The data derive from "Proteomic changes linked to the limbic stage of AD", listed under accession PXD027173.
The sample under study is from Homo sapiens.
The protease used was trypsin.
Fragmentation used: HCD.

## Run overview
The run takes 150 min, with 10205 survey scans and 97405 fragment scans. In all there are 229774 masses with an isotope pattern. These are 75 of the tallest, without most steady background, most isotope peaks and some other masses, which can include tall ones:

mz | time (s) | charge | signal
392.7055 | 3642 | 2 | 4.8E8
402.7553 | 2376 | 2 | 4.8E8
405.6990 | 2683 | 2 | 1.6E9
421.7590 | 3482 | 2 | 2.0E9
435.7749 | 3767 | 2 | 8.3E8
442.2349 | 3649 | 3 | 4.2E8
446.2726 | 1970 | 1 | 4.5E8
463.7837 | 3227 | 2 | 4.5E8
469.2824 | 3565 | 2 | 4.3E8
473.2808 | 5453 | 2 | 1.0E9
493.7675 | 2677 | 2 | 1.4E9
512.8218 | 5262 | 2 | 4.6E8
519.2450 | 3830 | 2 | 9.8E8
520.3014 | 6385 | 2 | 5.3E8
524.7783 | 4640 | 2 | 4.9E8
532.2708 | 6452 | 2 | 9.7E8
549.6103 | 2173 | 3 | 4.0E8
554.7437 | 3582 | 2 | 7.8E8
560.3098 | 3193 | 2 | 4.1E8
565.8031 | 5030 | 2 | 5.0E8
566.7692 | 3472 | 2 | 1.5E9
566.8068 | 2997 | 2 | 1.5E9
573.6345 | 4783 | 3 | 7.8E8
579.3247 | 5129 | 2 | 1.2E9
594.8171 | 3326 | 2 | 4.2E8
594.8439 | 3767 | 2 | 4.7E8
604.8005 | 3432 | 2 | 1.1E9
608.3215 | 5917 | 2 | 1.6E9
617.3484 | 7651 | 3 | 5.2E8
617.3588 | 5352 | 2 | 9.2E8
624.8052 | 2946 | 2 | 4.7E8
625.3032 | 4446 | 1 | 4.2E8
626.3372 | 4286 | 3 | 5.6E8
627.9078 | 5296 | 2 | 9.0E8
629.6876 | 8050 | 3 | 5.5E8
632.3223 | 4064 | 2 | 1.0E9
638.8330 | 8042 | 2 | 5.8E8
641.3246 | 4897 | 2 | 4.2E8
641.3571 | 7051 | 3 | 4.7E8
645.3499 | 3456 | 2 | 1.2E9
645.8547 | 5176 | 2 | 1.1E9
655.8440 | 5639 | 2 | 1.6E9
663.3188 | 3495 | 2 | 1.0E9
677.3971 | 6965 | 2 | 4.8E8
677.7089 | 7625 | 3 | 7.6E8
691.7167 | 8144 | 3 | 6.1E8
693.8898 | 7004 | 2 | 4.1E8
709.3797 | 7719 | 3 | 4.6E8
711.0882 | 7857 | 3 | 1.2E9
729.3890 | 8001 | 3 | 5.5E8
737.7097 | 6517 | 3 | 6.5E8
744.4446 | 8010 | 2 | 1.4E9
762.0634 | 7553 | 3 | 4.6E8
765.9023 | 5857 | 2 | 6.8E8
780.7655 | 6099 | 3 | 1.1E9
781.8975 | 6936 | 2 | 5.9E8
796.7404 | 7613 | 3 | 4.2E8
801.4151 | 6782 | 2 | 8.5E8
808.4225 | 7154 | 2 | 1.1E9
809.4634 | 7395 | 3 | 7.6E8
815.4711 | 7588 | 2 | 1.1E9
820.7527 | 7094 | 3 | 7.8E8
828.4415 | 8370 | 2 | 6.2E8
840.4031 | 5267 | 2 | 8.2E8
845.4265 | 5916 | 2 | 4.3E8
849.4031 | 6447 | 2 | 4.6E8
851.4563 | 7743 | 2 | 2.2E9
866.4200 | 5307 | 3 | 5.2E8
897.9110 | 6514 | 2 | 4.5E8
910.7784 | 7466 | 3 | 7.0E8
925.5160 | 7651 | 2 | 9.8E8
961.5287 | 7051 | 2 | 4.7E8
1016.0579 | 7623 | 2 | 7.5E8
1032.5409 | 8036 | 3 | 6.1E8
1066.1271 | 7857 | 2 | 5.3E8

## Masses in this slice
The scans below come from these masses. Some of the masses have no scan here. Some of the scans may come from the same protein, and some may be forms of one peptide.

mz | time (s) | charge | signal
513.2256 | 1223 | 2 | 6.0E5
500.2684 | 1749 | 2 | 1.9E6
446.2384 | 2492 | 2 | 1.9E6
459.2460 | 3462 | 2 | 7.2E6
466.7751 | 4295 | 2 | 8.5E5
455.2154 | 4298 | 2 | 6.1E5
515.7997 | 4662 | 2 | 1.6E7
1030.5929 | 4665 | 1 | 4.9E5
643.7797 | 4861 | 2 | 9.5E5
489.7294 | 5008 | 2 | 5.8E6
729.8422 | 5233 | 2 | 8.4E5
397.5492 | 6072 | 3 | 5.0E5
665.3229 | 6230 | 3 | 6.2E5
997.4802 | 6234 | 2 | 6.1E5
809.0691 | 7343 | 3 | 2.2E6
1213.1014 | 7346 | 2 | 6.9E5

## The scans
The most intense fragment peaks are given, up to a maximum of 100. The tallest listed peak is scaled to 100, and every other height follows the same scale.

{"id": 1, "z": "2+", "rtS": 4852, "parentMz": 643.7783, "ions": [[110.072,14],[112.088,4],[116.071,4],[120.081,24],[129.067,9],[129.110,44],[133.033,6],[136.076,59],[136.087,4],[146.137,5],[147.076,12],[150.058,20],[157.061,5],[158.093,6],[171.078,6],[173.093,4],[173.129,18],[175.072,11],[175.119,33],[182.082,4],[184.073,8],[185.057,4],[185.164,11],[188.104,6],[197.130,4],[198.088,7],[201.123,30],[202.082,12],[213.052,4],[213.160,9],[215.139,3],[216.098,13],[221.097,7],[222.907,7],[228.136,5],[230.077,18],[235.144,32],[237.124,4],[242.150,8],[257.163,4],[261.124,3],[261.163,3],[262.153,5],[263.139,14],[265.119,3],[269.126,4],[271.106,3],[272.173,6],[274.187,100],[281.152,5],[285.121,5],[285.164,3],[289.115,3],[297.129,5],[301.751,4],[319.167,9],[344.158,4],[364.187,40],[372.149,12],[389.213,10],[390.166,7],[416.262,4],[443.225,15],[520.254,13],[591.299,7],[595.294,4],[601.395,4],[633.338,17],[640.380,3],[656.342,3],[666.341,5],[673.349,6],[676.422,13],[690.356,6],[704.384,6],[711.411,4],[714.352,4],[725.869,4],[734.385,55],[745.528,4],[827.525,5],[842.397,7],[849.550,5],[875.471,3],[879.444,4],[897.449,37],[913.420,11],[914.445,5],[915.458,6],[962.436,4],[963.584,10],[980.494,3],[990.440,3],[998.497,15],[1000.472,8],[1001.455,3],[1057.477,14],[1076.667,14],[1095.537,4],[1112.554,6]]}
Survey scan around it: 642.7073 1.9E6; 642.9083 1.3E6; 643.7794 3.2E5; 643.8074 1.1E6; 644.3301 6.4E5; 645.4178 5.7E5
Likeliest peptide: NDGSAERPYFM
Conf.: 0.65
Other contenders: -
From: Choline transporter-like protein 2 (SLC44A2, Q8IWA5), if the peptide is right
Assigned peaks: 112.088 = immonium R-NH3 | 120.081 = immonium F | 136.076 = immonium Y | 150.058 = y1 | 202.082 = a2 | 213.052 = b2-NH3 | 230.077 = b2 | 297.129 = y2 | 842.397 = y6 | 913.420 = y7 | 962.436 = a9 | 990.440 = b9 | 1000.472 = y8 | 1057.477 = y9

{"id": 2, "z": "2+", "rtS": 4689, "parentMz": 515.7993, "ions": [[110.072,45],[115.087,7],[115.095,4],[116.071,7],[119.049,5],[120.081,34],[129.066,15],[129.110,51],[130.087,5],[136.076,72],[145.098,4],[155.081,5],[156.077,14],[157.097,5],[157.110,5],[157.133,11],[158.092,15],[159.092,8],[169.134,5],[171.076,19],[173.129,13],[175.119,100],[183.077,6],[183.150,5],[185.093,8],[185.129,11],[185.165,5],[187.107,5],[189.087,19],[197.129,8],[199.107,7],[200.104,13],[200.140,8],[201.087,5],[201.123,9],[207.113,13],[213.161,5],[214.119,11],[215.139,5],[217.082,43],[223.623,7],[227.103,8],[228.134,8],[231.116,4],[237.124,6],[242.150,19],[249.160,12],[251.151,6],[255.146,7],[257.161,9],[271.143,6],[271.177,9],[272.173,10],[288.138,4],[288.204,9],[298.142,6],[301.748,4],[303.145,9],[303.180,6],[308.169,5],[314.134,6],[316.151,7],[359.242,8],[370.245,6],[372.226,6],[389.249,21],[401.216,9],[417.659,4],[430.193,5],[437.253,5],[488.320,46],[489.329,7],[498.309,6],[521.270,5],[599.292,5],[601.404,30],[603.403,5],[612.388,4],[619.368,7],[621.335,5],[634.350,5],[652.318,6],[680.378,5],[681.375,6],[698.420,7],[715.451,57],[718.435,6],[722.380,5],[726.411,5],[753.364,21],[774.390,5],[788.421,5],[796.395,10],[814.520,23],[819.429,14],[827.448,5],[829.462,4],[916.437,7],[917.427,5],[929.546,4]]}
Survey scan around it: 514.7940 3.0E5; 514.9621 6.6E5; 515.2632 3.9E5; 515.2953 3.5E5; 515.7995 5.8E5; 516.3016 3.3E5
Likeliest peptide: TDVNIVTIR
Conf.: 0.99
Other contenders: -
From: Isocitrate dehydrogenase [NAD] subunit alpha, mitochondrial (IDH3A, P50213)
Assigned peaks: 157.110 = y1-H2O | 158.092 = y1-NH3 | 175.119 = y1 | 189.087 = a2 | 217.082 = b2 | 271.177 = y2-NH3 | 288.204 = y2 | 298.142 = b3-H2O | 316.151 = b3 | 372.226 = y3-NH3 | 389.249 = y3 | 430.193 = b4 | 488.320 = y4 | 601.404 = y5 | 698.420 = y6-NH3 | 715.451 = y6 | 814.520 = y7 | 929.546 = y8

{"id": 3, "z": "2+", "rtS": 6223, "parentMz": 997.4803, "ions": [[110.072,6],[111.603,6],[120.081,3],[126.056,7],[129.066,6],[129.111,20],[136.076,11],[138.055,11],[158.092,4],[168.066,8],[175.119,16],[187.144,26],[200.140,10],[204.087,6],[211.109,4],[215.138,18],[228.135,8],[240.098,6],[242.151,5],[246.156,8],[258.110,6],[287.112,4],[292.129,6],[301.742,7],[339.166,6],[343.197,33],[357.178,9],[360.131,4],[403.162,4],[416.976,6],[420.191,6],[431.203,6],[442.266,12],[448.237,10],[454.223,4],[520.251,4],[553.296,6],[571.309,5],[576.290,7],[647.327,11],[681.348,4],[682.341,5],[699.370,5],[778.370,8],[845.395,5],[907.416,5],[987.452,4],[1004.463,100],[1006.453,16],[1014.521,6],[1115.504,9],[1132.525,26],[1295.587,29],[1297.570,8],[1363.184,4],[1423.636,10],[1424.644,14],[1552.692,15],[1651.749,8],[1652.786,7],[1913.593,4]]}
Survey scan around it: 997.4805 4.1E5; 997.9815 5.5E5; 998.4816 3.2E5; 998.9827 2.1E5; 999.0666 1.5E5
Likeliest peptide: TLQVEQYQPEMAQC[+57.0215]LR
Conf.: 0.99
Other contenders: -
From: Probable proton-coupled zinc antiporter SLC30A3 (SLC30A3, Q99726)
Assigned peaks: 136.076 = immonium Y | 158.092 = y1-NH3 | 175.119 = y1 | 187.144 = a2 | 200.140 = int(QV-CO) | 215.138 = b2 | 228.135 = int(QV) | 240.098 = int(EQ-H2O) | 242.151 = int(LQ) | 258.110 = int(EQ) | 292.129 = int(QY) | 339.166 = int(QVE-H2O) | 343.197 = b3 | 357.178 = int(QVE) | 360.131 = int(AQC[+57.0215]) | 420.191 = int(QYQ) | 431.203 = y3-NH3 | 442.266 = b4 | 448.237 = y3 | 553.296 = b5-H2O | 571.309 = b5 | 576.290 = y4 | 647.327 = y5 | 681.348 = b6-H2O | 682.341 = b6-NH3 | 699.370 = b6 | 778.370 = y6 | 845.395 = b7-NH3 | 907.416 = y7 | 987.452 = y8-NH3 | 1004.463 = y8 | 1115.504 = y9-NH3 | 1132.525 = y9 | 1295.587 = y10 | 1423.636 = y11 | 1424.644 = y11 iso1 | 1552.692 = y12 | 1651.749 = y13

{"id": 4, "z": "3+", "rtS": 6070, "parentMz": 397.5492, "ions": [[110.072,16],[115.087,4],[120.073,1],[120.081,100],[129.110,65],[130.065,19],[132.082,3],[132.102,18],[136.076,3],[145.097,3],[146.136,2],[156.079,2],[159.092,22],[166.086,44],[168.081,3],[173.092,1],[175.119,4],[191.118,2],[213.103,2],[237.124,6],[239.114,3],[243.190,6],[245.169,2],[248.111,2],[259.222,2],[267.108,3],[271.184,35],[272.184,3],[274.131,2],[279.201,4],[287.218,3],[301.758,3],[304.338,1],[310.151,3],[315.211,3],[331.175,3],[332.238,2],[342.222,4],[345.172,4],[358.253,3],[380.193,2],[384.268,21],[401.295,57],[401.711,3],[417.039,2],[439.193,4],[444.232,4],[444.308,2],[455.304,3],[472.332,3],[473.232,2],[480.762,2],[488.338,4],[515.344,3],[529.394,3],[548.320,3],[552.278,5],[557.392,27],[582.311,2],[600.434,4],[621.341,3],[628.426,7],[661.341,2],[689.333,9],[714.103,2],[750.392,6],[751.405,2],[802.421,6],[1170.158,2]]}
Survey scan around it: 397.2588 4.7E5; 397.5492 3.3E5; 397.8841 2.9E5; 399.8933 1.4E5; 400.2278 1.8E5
Likeliest peptide: ATHELHLWAL
Conf.: 0.90
Other contenders: -
From: Probable proton-coupled zinc antiporter SLC30A3 (SLC30A3, Q99726)
Assigned peaks: 110.072 = immonium H | 132.102 = y1 | 145.097 = a2 | 159.092 = immonium W | 173.092 = b2 | 310.151 = b3 | 345.172 = b6²⁺ | 401.711 = b7²⁺ | 439.193 = b4 | 552.278 = b5 | 661.341 = a6 | 689.333 = b6 | 802.421 = b7

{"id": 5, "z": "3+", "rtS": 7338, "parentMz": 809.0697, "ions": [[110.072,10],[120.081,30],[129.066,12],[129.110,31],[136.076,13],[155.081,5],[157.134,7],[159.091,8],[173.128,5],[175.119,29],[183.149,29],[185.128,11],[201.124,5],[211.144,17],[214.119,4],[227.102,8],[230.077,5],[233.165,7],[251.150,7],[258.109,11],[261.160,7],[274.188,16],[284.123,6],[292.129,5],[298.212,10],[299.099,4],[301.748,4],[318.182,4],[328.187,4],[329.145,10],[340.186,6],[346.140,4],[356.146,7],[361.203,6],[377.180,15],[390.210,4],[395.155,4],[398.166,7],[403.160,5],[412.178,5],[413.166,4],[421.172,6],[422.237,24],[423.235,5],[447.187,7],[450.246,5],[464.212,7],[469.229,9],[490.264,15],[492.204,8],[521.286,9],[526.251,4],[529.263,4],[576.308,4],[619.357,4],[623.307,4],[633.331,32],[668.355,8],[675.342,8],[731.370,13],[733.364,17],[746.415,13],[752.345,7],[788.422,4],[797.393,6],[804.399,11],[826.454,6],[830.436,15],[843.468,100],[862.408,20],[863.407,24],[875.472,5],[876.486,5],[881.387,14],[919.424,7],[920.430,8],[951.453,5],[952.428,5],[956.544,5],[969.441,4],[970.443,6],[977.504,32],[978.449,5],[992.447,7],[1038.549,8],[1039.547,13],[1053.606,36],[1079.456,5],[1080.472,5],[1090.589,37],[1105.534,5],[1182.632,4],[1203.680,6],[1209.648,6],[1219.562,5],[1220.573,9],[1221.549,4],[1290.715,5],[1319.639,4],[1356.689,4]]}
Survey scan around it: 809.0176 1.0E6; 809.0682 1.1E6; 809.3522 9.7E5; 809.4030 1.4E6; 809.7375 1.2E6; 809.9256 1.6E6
Likeliest peptide: GAEYAPLEEGPEEPLPLGNTSVR
Conf.: 0.99
Other contenders: -
From: Probable proton-coupled zinc antiporter SLC30A3 (SLC30A3, Q99726)
Assigned peaks: 129.066 = b2 | 136.076 = immonium Y | 175.119 = y1 | 258.109 = b3 | 274.188 = y2 | 284.123 = int(EGP) | 340.186 = int(PLE) | 356.146 = int(PEE) | 403.160 = b4-H2O | 413.166 = int(EEGP) | 421.172 = b4 | 422.237 = y8²⁺ | 464.212 = a5 | 469.229 = int(PLEE) | 492.204 = b5 | 526.251 = int(PLEEG) | 576.308 = y5 | 623.307 = int(PLEEGP) | 633.331 = y6 | 746.415 = y7 | 843.468 = y8 | 956.544 = y9 | 1053.606 = y10
Apparently also in the isolation window: VNDSILFVNEVDVR [z=2] - 214.119 = b2 | 329.145 = b3 | 529.263 = b5 | 731.370 = y6 | 830.436 = y7 | 977.504 = y8 | 1090.589 = y9 | 1203.680 = y10

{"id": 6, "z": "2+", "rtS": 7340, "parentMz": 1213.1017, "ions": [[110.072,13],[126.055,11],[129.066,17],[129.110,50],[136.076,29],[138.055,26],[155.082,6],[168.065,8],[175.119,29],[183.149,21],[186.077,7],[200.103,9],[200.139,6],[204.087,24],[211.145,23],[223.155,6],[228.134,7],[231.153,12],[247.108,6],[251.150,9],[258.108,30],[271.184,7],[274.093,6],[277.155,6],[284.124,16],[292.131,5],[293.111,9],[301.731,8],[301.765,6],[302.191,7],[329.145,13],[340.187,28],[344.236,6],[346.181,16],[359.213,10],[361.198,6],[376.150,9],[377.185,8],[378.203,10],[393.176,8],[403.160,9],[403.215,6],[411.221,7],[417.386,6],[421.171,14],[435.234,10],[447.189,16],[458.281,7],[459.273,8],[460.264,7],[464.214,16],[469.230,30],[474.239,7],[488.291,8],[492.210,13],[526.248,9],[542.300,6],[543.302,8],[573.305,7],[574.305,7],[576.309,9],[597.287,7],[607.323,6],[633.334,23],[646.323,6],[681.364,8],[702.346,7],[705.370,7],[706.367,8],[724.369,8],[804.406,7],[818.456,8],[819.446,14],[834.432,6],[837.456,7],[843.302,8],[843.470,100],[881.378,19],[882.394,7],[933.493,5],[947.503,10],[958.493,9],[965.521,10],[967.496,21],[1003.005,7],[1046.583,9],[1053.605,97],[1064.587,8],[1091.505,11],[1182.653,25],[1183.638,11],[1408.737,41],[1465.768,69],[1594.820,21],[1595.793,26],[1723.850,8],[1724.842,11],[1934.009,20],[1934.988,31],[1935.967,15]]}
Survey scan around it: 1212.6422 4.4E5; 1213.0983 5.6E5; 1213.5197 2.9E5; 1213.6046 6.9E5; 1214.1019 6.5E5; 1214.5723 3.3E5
The same neutral mass as scan 5, in a different charge state and at about the same time. Recurring here: scan 5's b3, b4, b5, y1, y5, y6, y8 and y10.
Likeliest peptide: GAEYAPLEEGPEEPLPLGNTSVR
Conf.: 0.99
Other contenders: -
From: Probable proton-coupled zinc antiporter SLC30A3 (SLC30A3, Q99726)
Assigned peaks: 129.066 = b2 | 136.076 = immonium Y | 155.082 = int(GP) | 175.119 = y1 | 183.149 = int(PL-CO) | 211.145 = int(PL) | 258.108 = b3 | 284.124 = int(EGP) | 293.111 = int(EY) | 340.187 = int(PLE) | 393.176 = a4 | 403.160 = b4-H2O | 411.221 = int(APLE) | 421.171 = b4 | 464.214 = a5 | 469.230 = int(PLEE) | 492.210 = b5 | 526.248 = int(PLEEG) | 576.309 = y5 | 633.334 = y6 | 702.346 = b7 | 843.470 = y8 | 958.493 = y18-H2O²⁺ | 967.496 = y18²⁺ | 1003.005 = y19²⁺ | 1053.605 = y10 | 1182.653 = y11 | 1408.737 = y13 | 1465.768 = y14 | 1594.820 = y15 | 1723.850 = y16 | 1724.842 = y16 iso1 | 1934.009 = y18

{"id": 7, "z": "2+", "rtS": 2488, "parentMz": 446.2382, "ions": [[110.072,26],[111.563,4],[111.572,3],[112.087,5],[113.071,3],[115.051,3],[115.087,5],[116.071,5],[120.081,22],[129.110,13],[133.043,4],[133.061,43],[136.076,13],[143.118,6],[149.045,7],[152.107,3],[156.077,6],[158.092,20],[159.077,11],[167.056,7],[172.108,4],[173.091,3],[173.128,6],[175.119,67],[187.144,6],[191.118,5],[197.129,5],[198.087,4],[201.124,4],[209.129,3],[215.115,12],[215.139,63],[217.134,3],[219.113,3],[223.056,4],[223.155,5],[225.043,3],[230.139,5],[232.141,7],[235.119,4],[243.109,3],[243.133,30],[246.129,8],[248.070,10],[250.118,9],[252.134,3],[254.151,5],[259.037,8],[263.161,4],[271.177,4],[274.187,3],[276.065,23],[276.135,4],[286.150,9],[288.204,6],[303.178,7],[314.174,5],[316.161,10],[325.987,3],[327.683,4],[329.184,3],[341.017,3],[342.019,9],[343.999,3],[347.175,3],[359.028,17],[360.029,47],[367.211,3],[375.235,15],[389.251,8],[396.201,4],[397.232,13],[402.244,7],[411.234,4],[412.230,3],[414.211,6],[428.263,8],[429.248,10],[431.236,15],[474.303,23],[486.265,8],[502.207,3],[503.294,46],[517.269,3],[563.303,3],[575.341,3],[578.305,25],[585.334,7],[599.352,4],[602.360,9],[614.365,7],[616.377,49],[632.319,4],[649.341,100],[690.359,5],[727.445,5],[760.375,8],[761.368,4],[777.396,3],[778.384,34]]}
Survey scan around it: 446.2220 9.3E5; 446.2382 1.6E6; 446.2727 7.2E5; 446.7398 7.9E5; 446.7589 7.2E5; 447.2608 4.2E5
Likeliest peptide: LEAFQQR
Conf.: 0.99
Other contenders: -
From: Dedicator of cytokinesis protein 4 (DOCK4, Q8N1I0) (or a close relative)
Assigned peaks: 112.087 = immonium R-NH3 | 120.081 = immonium F | 158.092 = y1-NH3 | 175.119 = y1 | 215.139 = a2 | 243.133 = b2 | 286.150 = y2-NH3 | 303.178 = y2 | 314.174 = b3 | 414.211 = y3-NH3 | 431.236 = y3 | 578.305 = y4 | 632.319 = y5-NH3 | 649.341 = y5 | 760.375 = y6-H2O | 778.384 = y6

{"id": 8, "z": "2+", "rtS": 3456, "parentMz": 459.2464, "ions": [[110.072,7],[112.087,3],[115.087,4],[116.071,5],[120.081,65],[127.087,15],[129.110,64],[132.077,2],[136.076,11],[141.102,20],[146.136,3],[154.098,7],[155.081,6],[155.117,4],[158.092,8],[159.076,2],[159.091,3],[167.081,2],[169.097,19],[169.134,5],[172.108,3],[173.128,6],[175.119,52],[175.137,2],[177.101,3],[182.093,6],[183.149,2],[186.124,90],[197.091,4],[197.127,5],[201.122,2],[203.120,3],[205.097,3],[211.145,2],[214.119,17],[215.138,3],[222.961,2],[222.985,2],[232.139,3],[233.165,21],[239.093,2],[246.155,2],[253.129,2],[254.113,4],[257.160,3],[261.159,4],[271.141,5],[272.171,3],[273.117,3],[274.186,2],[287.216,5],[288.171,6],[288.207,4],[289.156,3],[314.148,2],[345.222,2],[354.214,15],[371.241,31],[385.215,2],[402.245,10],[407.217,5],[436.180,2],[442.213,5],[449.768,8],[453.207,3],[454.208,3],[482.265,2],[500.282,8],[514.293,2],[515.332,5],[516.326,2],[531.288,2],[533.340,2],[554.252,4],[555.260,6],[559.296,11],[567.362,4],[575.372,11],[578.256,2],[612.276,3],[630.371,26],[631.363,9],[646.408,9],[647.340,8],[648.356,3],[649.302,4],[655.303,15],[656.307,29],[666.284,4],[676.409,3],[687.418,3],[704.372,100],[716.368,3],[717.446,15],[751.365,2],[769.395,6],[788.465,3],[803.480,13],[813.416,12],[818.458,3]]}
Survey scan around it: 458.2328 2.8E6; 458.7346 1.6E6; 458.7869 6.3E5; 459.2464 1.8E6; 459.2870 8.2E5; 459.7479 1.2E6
Likeliest peptide: NVGFEPVR
Conf.: 0.99
Other contenders: -
From: Probable proton-coupled zinc antiporter SLC30A3 (SLC30A3, Q99726)
Assigned peaks: 112.087 = immonium R-NH3 | 120.081 = immonium F | 158.092 = y1-NH3 | 169.134 = int(PV-CO) | 175.119 = y1 | 177.101 = int(GF-CO) | 186.124 = a2 | 197.091 = b2-NH3 | 197.127 = int(PV) | 205.097 = int(GF) | 214.119 = b2 | 253.129 = b3-H2O | 254.113 = b3-NH3 | 257.160 = y2-NH3 | 271.141 = b3 | 274.186 = y2 | 354.214 = y3-NH3 | 371.241 = y3 | 500.282 = y4 | 704.372 = y6

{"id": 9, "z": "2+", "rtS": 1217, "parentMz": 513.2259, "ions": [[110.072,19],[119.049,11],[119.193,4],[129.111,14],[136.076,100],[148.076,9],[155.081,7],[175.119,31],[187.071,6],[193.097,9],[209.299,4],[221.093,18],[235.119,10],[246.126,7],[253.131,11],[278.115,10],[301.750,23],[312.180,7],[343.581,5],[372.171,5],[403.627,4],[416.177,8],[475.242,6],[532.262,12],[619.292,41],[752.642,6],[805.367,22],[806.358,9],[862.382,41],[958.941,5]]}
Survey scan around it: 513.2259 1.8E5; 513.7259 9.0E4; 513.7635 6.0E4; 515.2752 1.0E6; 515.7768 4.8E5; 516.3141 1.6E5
Likeliest peptide: YGGESGYHR
Conf.: 0.99
Other contenders: -
From: Choline transporter-like protein 2 (SLC44A2, Q8IWA5)
Assigned peaks: 110.072 = immonium H | 136.076 = immonium Y | 175.119 = y1 | 187.071 = int(GE) | 193.097 = a2 | 221.093 = b2 | 278.115 = b3 | 312.180 = y2 | 475.242 = y3 | 532.262 = y4 | 619.292 = y5 | 805.367 = y7 | 862.382 = y8

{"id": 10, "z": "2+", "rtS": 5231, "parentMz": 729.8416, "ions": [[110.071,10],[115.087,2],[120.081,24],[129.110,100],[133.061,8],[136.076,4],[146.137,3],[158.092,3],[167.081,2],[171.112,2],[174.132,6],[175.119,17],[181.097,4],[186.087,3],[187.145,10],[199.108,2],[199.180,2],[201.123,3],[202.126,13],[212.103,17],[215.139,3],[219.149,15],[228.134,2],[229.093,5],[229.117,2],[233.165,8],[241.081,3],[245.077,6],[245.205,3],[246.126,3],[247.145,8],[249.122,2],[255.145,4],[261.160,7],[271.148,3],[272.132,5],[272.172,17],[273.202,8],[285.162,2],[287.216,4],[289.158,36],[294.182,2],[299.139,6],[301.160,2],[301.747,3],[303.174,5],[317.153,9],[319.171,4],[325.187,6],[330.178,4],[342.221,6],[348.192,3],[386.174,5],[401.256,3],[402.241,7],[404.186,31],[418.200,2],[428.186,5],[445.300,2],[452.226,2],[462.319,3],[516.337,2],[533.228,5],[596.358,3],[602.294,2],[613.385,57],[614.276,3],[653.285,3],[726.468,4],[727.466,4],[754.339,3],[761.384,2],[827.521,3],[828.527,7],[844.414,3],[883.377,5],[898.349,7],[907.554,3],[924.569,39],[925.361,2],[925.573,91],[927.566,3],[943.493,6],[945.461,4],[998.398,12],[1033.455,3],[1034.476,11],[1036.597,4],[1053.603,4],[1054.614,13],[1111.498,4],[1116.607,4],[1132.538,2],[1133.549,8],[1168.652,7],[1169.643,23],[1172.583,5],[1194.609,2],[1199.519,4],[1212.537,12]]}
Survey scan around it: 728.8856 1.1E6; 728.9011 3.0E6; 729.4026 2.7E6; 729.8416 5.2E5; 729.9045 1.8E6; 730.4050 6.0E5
Likeliest peptide: FVTLDETEEGYR
Conf.: 0.85
Other contenders: -
From: Carnitine O-palmitoyltransferase 1, liver isoform (CPT1A, P50416)
Assigned peaks: 120.081 = immonium F | 136.076 = immonium Y | 158.092 = y1-NH3 | 175.119 = y1 | 219.149 = a2 | 247.145 = b2 | 330.178 = b3-H2O | 348.192 = b3 | 653.285 = y5 | 754.339 = y6 | 883.377 = y7 | 998.398 = y8 | 1111.498 = y9 | 1212.537 = y10

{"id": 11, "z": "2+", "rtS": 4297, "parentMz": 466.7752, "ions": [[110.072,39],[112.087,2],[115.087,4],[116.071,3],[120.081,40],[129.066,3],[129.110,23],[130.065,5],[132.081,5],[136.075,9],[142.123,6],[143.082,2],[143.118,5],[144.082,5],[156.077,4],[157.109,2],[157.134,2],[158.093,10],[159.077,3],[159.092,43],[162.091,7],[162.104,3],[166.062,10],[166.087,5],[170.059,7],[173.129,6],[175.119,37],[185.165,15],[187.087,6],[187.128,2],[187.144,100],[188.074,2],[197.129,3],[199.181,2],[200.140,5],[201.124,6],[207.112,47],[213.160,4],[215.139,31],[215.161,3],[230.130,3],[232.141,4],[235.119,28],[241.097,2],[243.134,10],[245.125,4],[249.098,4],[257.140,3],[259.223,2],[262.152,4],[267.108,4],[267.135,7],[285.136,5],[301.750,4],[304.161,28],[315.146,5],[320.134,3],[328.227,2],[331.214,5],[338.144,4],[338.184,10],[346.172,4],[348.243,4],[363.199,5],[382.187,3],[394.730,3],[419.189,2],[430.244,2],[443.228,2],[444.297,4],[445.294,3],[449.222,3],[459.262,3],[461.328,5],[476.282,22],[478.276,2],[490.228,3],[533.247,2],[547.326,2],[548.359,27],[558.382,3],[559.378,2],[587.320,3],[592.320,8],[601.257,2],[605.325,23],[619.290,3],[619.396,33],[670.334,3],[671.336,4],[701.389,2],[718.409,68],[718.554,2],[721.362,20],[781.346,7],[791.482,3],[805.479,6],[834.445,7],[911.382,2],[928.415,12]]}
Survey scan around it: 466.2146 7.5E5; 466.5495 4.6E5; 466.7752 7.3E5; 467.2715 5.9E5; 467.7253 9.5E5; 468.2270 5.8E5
Likeliest peptide: TILEITSR
Conf.: 0.99
Other contenders: -
From: Dedicator of cytokinesis protein 4 (DOCK4, Q8N1I0)
Assigned peaks: 112.087 = immonium R-NH3 | 157.109 = y1-H2O | 158.093 = y1-NH3 | 175.119 = y1 | 187.144 = a2 | 197.129 = b2-H2O | 215.139 = b2 | 230.130 = y4-NH3²⁺ | 245.125 = y2-NH3 | 262.152 = y2 | 328.227 = b3 | 346.172 = y3-NH3 | 363.199 = y3 | 476.282 = y4 | 587.320 = y5-H2O | 605.325 = y5 | 701.389 = y6-NH3 | 718.409 = y6

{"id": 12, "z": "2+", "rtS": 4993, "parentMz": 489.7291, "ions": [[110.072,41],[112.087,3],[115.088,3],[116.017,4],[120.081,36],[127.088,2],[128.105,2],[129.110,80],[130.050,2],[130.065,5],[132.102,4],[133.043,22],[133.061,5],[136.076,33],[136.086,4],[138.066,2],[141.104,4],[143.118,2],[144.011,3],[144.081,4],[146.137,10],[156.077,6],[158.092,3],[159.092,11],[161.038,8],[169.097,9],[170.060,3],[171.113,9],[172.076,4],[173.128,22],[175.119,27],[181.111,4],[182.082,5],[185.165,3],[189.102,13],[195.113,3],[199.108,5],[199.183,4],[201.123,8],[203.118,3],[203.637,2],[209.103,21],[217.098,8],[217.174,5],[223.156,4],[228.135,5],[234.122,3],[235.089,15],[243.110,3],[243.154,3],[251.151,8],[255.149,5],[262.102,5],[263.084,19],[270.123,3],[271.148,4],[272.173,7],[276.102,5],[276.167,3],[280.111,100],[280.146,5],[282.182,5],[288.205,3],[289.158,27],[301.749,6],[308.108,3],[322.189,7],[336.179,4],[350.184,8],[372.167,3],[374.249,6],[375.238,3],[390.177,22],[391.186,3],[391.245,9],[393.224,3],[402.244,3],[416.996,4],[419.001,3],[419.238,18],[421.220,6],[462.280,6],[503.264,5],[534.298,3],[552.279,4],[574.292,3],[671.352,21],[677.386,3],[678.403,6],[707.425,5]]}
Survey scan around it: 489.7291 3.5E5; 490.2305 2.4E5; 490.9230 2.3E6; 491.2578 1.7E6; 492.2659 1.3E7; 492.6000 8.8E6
Likeliest peptide: C[+57.0215]FPAIHAY
Conf.: 0.65
Other contenders: -
From: Choline transporter-like protein 2 (SLC44A2, Q8IWA5), if the peptide is right
Assigned peaks: 110.072 = immonium H | 120.081 = immonium F | 133.043 = a1 | 136.076 = immonium Y | 182.082 = y1 | 280.111 = a2 | 282.182 = int(PAI) | 308.108 = b2 | 322.189 = int(AIH) | 336.179 = y6²⁺ | 372.167 = y3-H2O | 390.177 = y3 | 393.224 = int(AIHA) | 419.238 = int(PAIH) | 503.264 = y4 | 574.292 = y5 | 671.352 = y6

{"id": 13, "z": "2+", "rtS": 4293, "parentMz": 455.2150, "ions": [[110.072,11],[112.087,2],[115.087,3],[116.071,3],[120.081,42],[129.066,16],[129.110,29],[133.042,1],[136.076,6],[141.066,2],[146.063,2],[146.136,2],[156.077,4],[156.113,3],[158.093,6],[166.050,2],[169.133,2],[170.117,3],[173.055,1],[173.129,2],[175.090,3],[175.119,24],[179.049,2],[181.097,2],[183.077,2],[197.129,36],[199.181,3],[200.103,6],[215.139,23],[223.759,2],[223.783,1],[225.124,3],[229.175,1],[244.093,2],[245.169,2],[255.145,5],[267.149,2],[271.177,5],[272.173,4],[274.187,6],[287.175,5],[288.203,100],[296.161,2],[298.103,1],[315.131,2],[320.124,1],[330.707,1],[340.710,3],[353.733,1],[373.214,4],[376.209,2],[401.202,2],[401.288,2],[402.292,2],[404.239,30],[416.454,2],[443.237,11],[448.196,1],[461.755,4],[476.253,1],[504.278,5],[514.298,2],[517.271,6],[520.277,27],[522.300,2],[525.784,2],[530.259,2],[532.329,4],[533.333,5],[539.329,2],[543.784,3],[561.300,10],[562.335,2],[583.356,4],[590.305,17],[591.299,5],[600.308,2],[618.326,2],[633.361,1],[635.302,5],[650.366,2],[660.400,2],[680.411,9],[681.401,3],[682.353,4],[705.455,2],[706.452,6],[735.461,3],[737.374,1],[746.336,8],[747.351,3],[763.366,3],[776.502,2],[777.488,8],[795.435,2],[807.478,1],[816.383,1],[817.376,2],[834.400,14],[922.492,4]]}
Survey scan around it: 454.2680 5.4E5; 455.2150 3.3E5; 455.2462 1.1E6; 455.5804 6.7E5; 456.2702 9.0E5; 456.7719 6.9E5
Likeliest peptide: DGFFGNPR
Conf.: 0.60
Other contenders: -
From: Immunoglobulin heavy constant mu (IGHM, P01871) (or a close relative), if the peptide is right
Assigned peaks: 112.087 = immonium R-NH3 | 120.081 = immonium F | 158.093 = y1-NH3 | 173.055 = b2 | 175.119 = y1 | 255.145 = y2-NH3 | 272.173 = y2 | 320.124 = b3 | 443.237 = y4 | 590.305 = y5 | 737.374 = y6

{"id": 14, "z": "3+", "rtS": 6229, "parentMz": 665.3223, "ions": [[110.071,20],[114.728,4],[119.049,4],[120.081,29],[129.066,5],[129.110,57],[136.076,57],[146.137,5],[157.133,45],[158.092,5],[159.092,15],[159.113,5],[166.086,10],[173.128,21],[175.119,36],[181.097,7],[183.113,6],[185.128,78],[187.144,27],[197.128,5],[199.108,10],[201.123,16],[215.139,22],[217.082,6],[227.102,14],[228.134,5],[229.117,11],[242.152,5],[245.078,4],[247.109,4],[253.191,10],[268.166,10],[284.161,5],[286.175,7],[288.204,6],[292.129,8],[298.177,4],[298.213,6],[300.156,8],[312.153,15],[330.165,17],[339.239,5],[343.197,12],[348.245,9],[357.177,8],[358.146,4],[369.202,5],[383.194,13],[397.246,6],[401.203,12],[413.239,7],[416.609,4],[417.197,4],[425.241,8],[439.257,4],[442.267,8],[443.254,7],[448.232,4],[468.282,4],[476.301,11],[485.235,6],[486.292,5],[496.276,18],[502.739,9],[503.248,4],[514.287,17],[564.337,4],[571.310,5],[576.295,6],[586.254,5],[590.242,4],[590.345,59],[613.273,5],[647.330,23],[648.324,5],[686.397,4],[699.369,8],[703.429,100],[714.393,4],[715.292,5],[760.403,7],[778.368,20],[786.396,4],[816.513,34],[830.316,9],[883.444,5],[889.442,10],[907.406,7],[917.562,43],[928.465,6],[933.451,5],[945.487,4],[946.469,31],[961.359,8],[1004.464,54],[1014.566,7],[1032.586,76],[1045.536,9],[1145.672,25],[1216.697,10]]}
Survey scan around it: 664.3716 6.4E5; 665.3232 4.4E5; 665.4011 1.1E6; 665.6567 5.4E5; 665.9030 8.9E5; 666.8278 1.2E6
Same neutral mass as scan 3, in a different charge state and at about the same time. Shared peaks include that scan's b6, y1, y3, y4, y5, y6, y7 and y8.
Likeliest peptide: TLQVEQYQPEMAQC[+57.0215]LR
Conf.: 0.99
Other contenders: -
From: Probable proton-coupled zinc antiporter SLC30A3 (SLC30A3, Q99726)
Assigned peaks: 136.076 = immonium Y | 158.092 = y1-NH3 | 175.119 = y1 | 187.144 = a2 | 197.128 = b2-H2O | 215.139 = b2 | 288.204 = y2 | 343.197 = b3 | 357.177 = int(QVE) | 358.146 = int(PEM) | 425.241 = b4-NH3 | 442.267 = b4 | 448.232 = y3 | 485.235 = int(QVEQ) | 502.739 = y8²⁺ | 571.310 = b5 | 576.295 = y4 | 647.330 = y5 | 699.369 = b6 | 778.368 = y6 | 907.406 = y7 | 1004.464 = y8

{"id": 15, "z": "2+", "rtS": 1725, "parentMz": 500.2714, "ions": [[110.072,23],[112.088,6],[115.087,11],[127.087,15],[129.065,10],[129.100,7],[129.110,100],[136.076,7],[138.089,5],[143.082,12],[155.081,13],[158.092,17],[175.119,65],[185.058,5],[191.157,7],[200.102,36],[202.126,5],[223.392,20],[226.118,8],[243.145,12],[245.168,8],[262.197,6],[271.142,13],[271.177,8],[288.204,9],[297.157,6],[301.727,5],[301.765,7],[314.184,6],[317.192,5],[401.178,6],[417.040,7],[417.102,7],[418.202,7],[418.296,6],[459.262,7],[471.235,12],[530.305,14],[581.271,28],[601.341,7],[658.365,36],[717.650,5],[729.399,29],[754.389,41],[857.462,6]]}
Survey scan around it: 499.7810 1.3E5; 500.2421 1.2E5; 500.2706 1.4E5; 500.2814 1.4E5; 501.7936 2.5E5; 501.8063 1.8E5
Likeliest peptide: AAGAAGAAAAAAR
Conf.: 0.99
Other contenders: -
From: Uncharacterized protein C2orf72 (C2orf72, A6NCS6)
Assigned peaks: 112.088 = immonium R-NH3 | 115.087 = a2 | 129.065 = int(AG) | 143.082 = b2 | 158.092 = y1-NH3 | 175.119 = y1 | 200.102 = b3 | 243.145 = a4 | 271.142 = b4 | 317.192 = y3 | 459.262 = y5 | 530.305 = y6 | 601.341 = y7 | 658.365 = y8 | 729.399 = y9 | 754.389 = b11 | 857.462 = y11

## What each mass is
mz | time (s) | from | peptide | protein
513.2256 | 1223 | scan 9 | YGGESGYHR | SLC44A2
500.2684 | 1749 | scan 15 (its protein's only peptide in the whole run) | AAGAAGAAAAAAR | C2orf72 (rests on one peptide)
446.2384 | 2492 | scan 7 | LEAFQQR | DOCK4 (or a close relative)
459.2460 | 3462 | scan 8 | NVGFEPVR | SLC30A3
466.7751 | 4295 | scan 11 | TILEITSR | DOCK4
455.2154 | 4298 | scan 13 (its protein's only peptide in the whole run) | DGFFGNPR (uncertain) | IGHM (or a close relative), if the peptide is right (rests on one peptide)
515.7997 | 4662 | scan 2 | TDVNIVTIR | IDH3A
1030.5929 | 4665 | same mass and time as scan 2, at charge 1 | TDVNIVTIR | IDH3A
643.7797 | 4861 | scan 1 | NDGSAERPYFM (uncertain) | SLC44A2, if the peptide is right
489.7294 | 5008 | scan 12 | C[+57.0215]FPAIHAY (uncertain) | SLC44A2, if the peptide is right
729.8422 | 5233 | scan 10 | FVTLDETEEGYR | CPT1A
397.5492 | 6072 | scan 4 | ATHELHLWAL | SLC30A3
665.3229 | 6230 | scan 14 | TLQVEQYQPEMAQC[+57.0215]LR | SLC30A3
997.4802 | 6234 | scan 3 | TLQVEQYQPEMAQC[+57.0215]LR | SLC30A3
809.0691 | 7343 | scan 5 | GAEYAPLEEGPEEPLPLGNTSVR | SLC30A3
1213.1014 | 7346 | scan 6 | GAEYAPLEEGPEEPLPLGNTSVR | SLC30A3

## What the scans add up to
- Scans 3, 4, 5, 6, 8 and 14: 4 peptides of Probable proton-coupled zinc antiporter SLC30A3 (SLC30A3, Q99726). These scans cover residues 211-233, 299-306, 317-326 and 366-381 of its 388 residues.
- Scans 7 and 11: 2 peptides of Dedicator of cytokinesis protein 4 (DOCK4, Q8N1I0). These scans cover residues 889-896 and 1345-1351 of its 1966 residues. 1 of the peptides could also come from a close relative.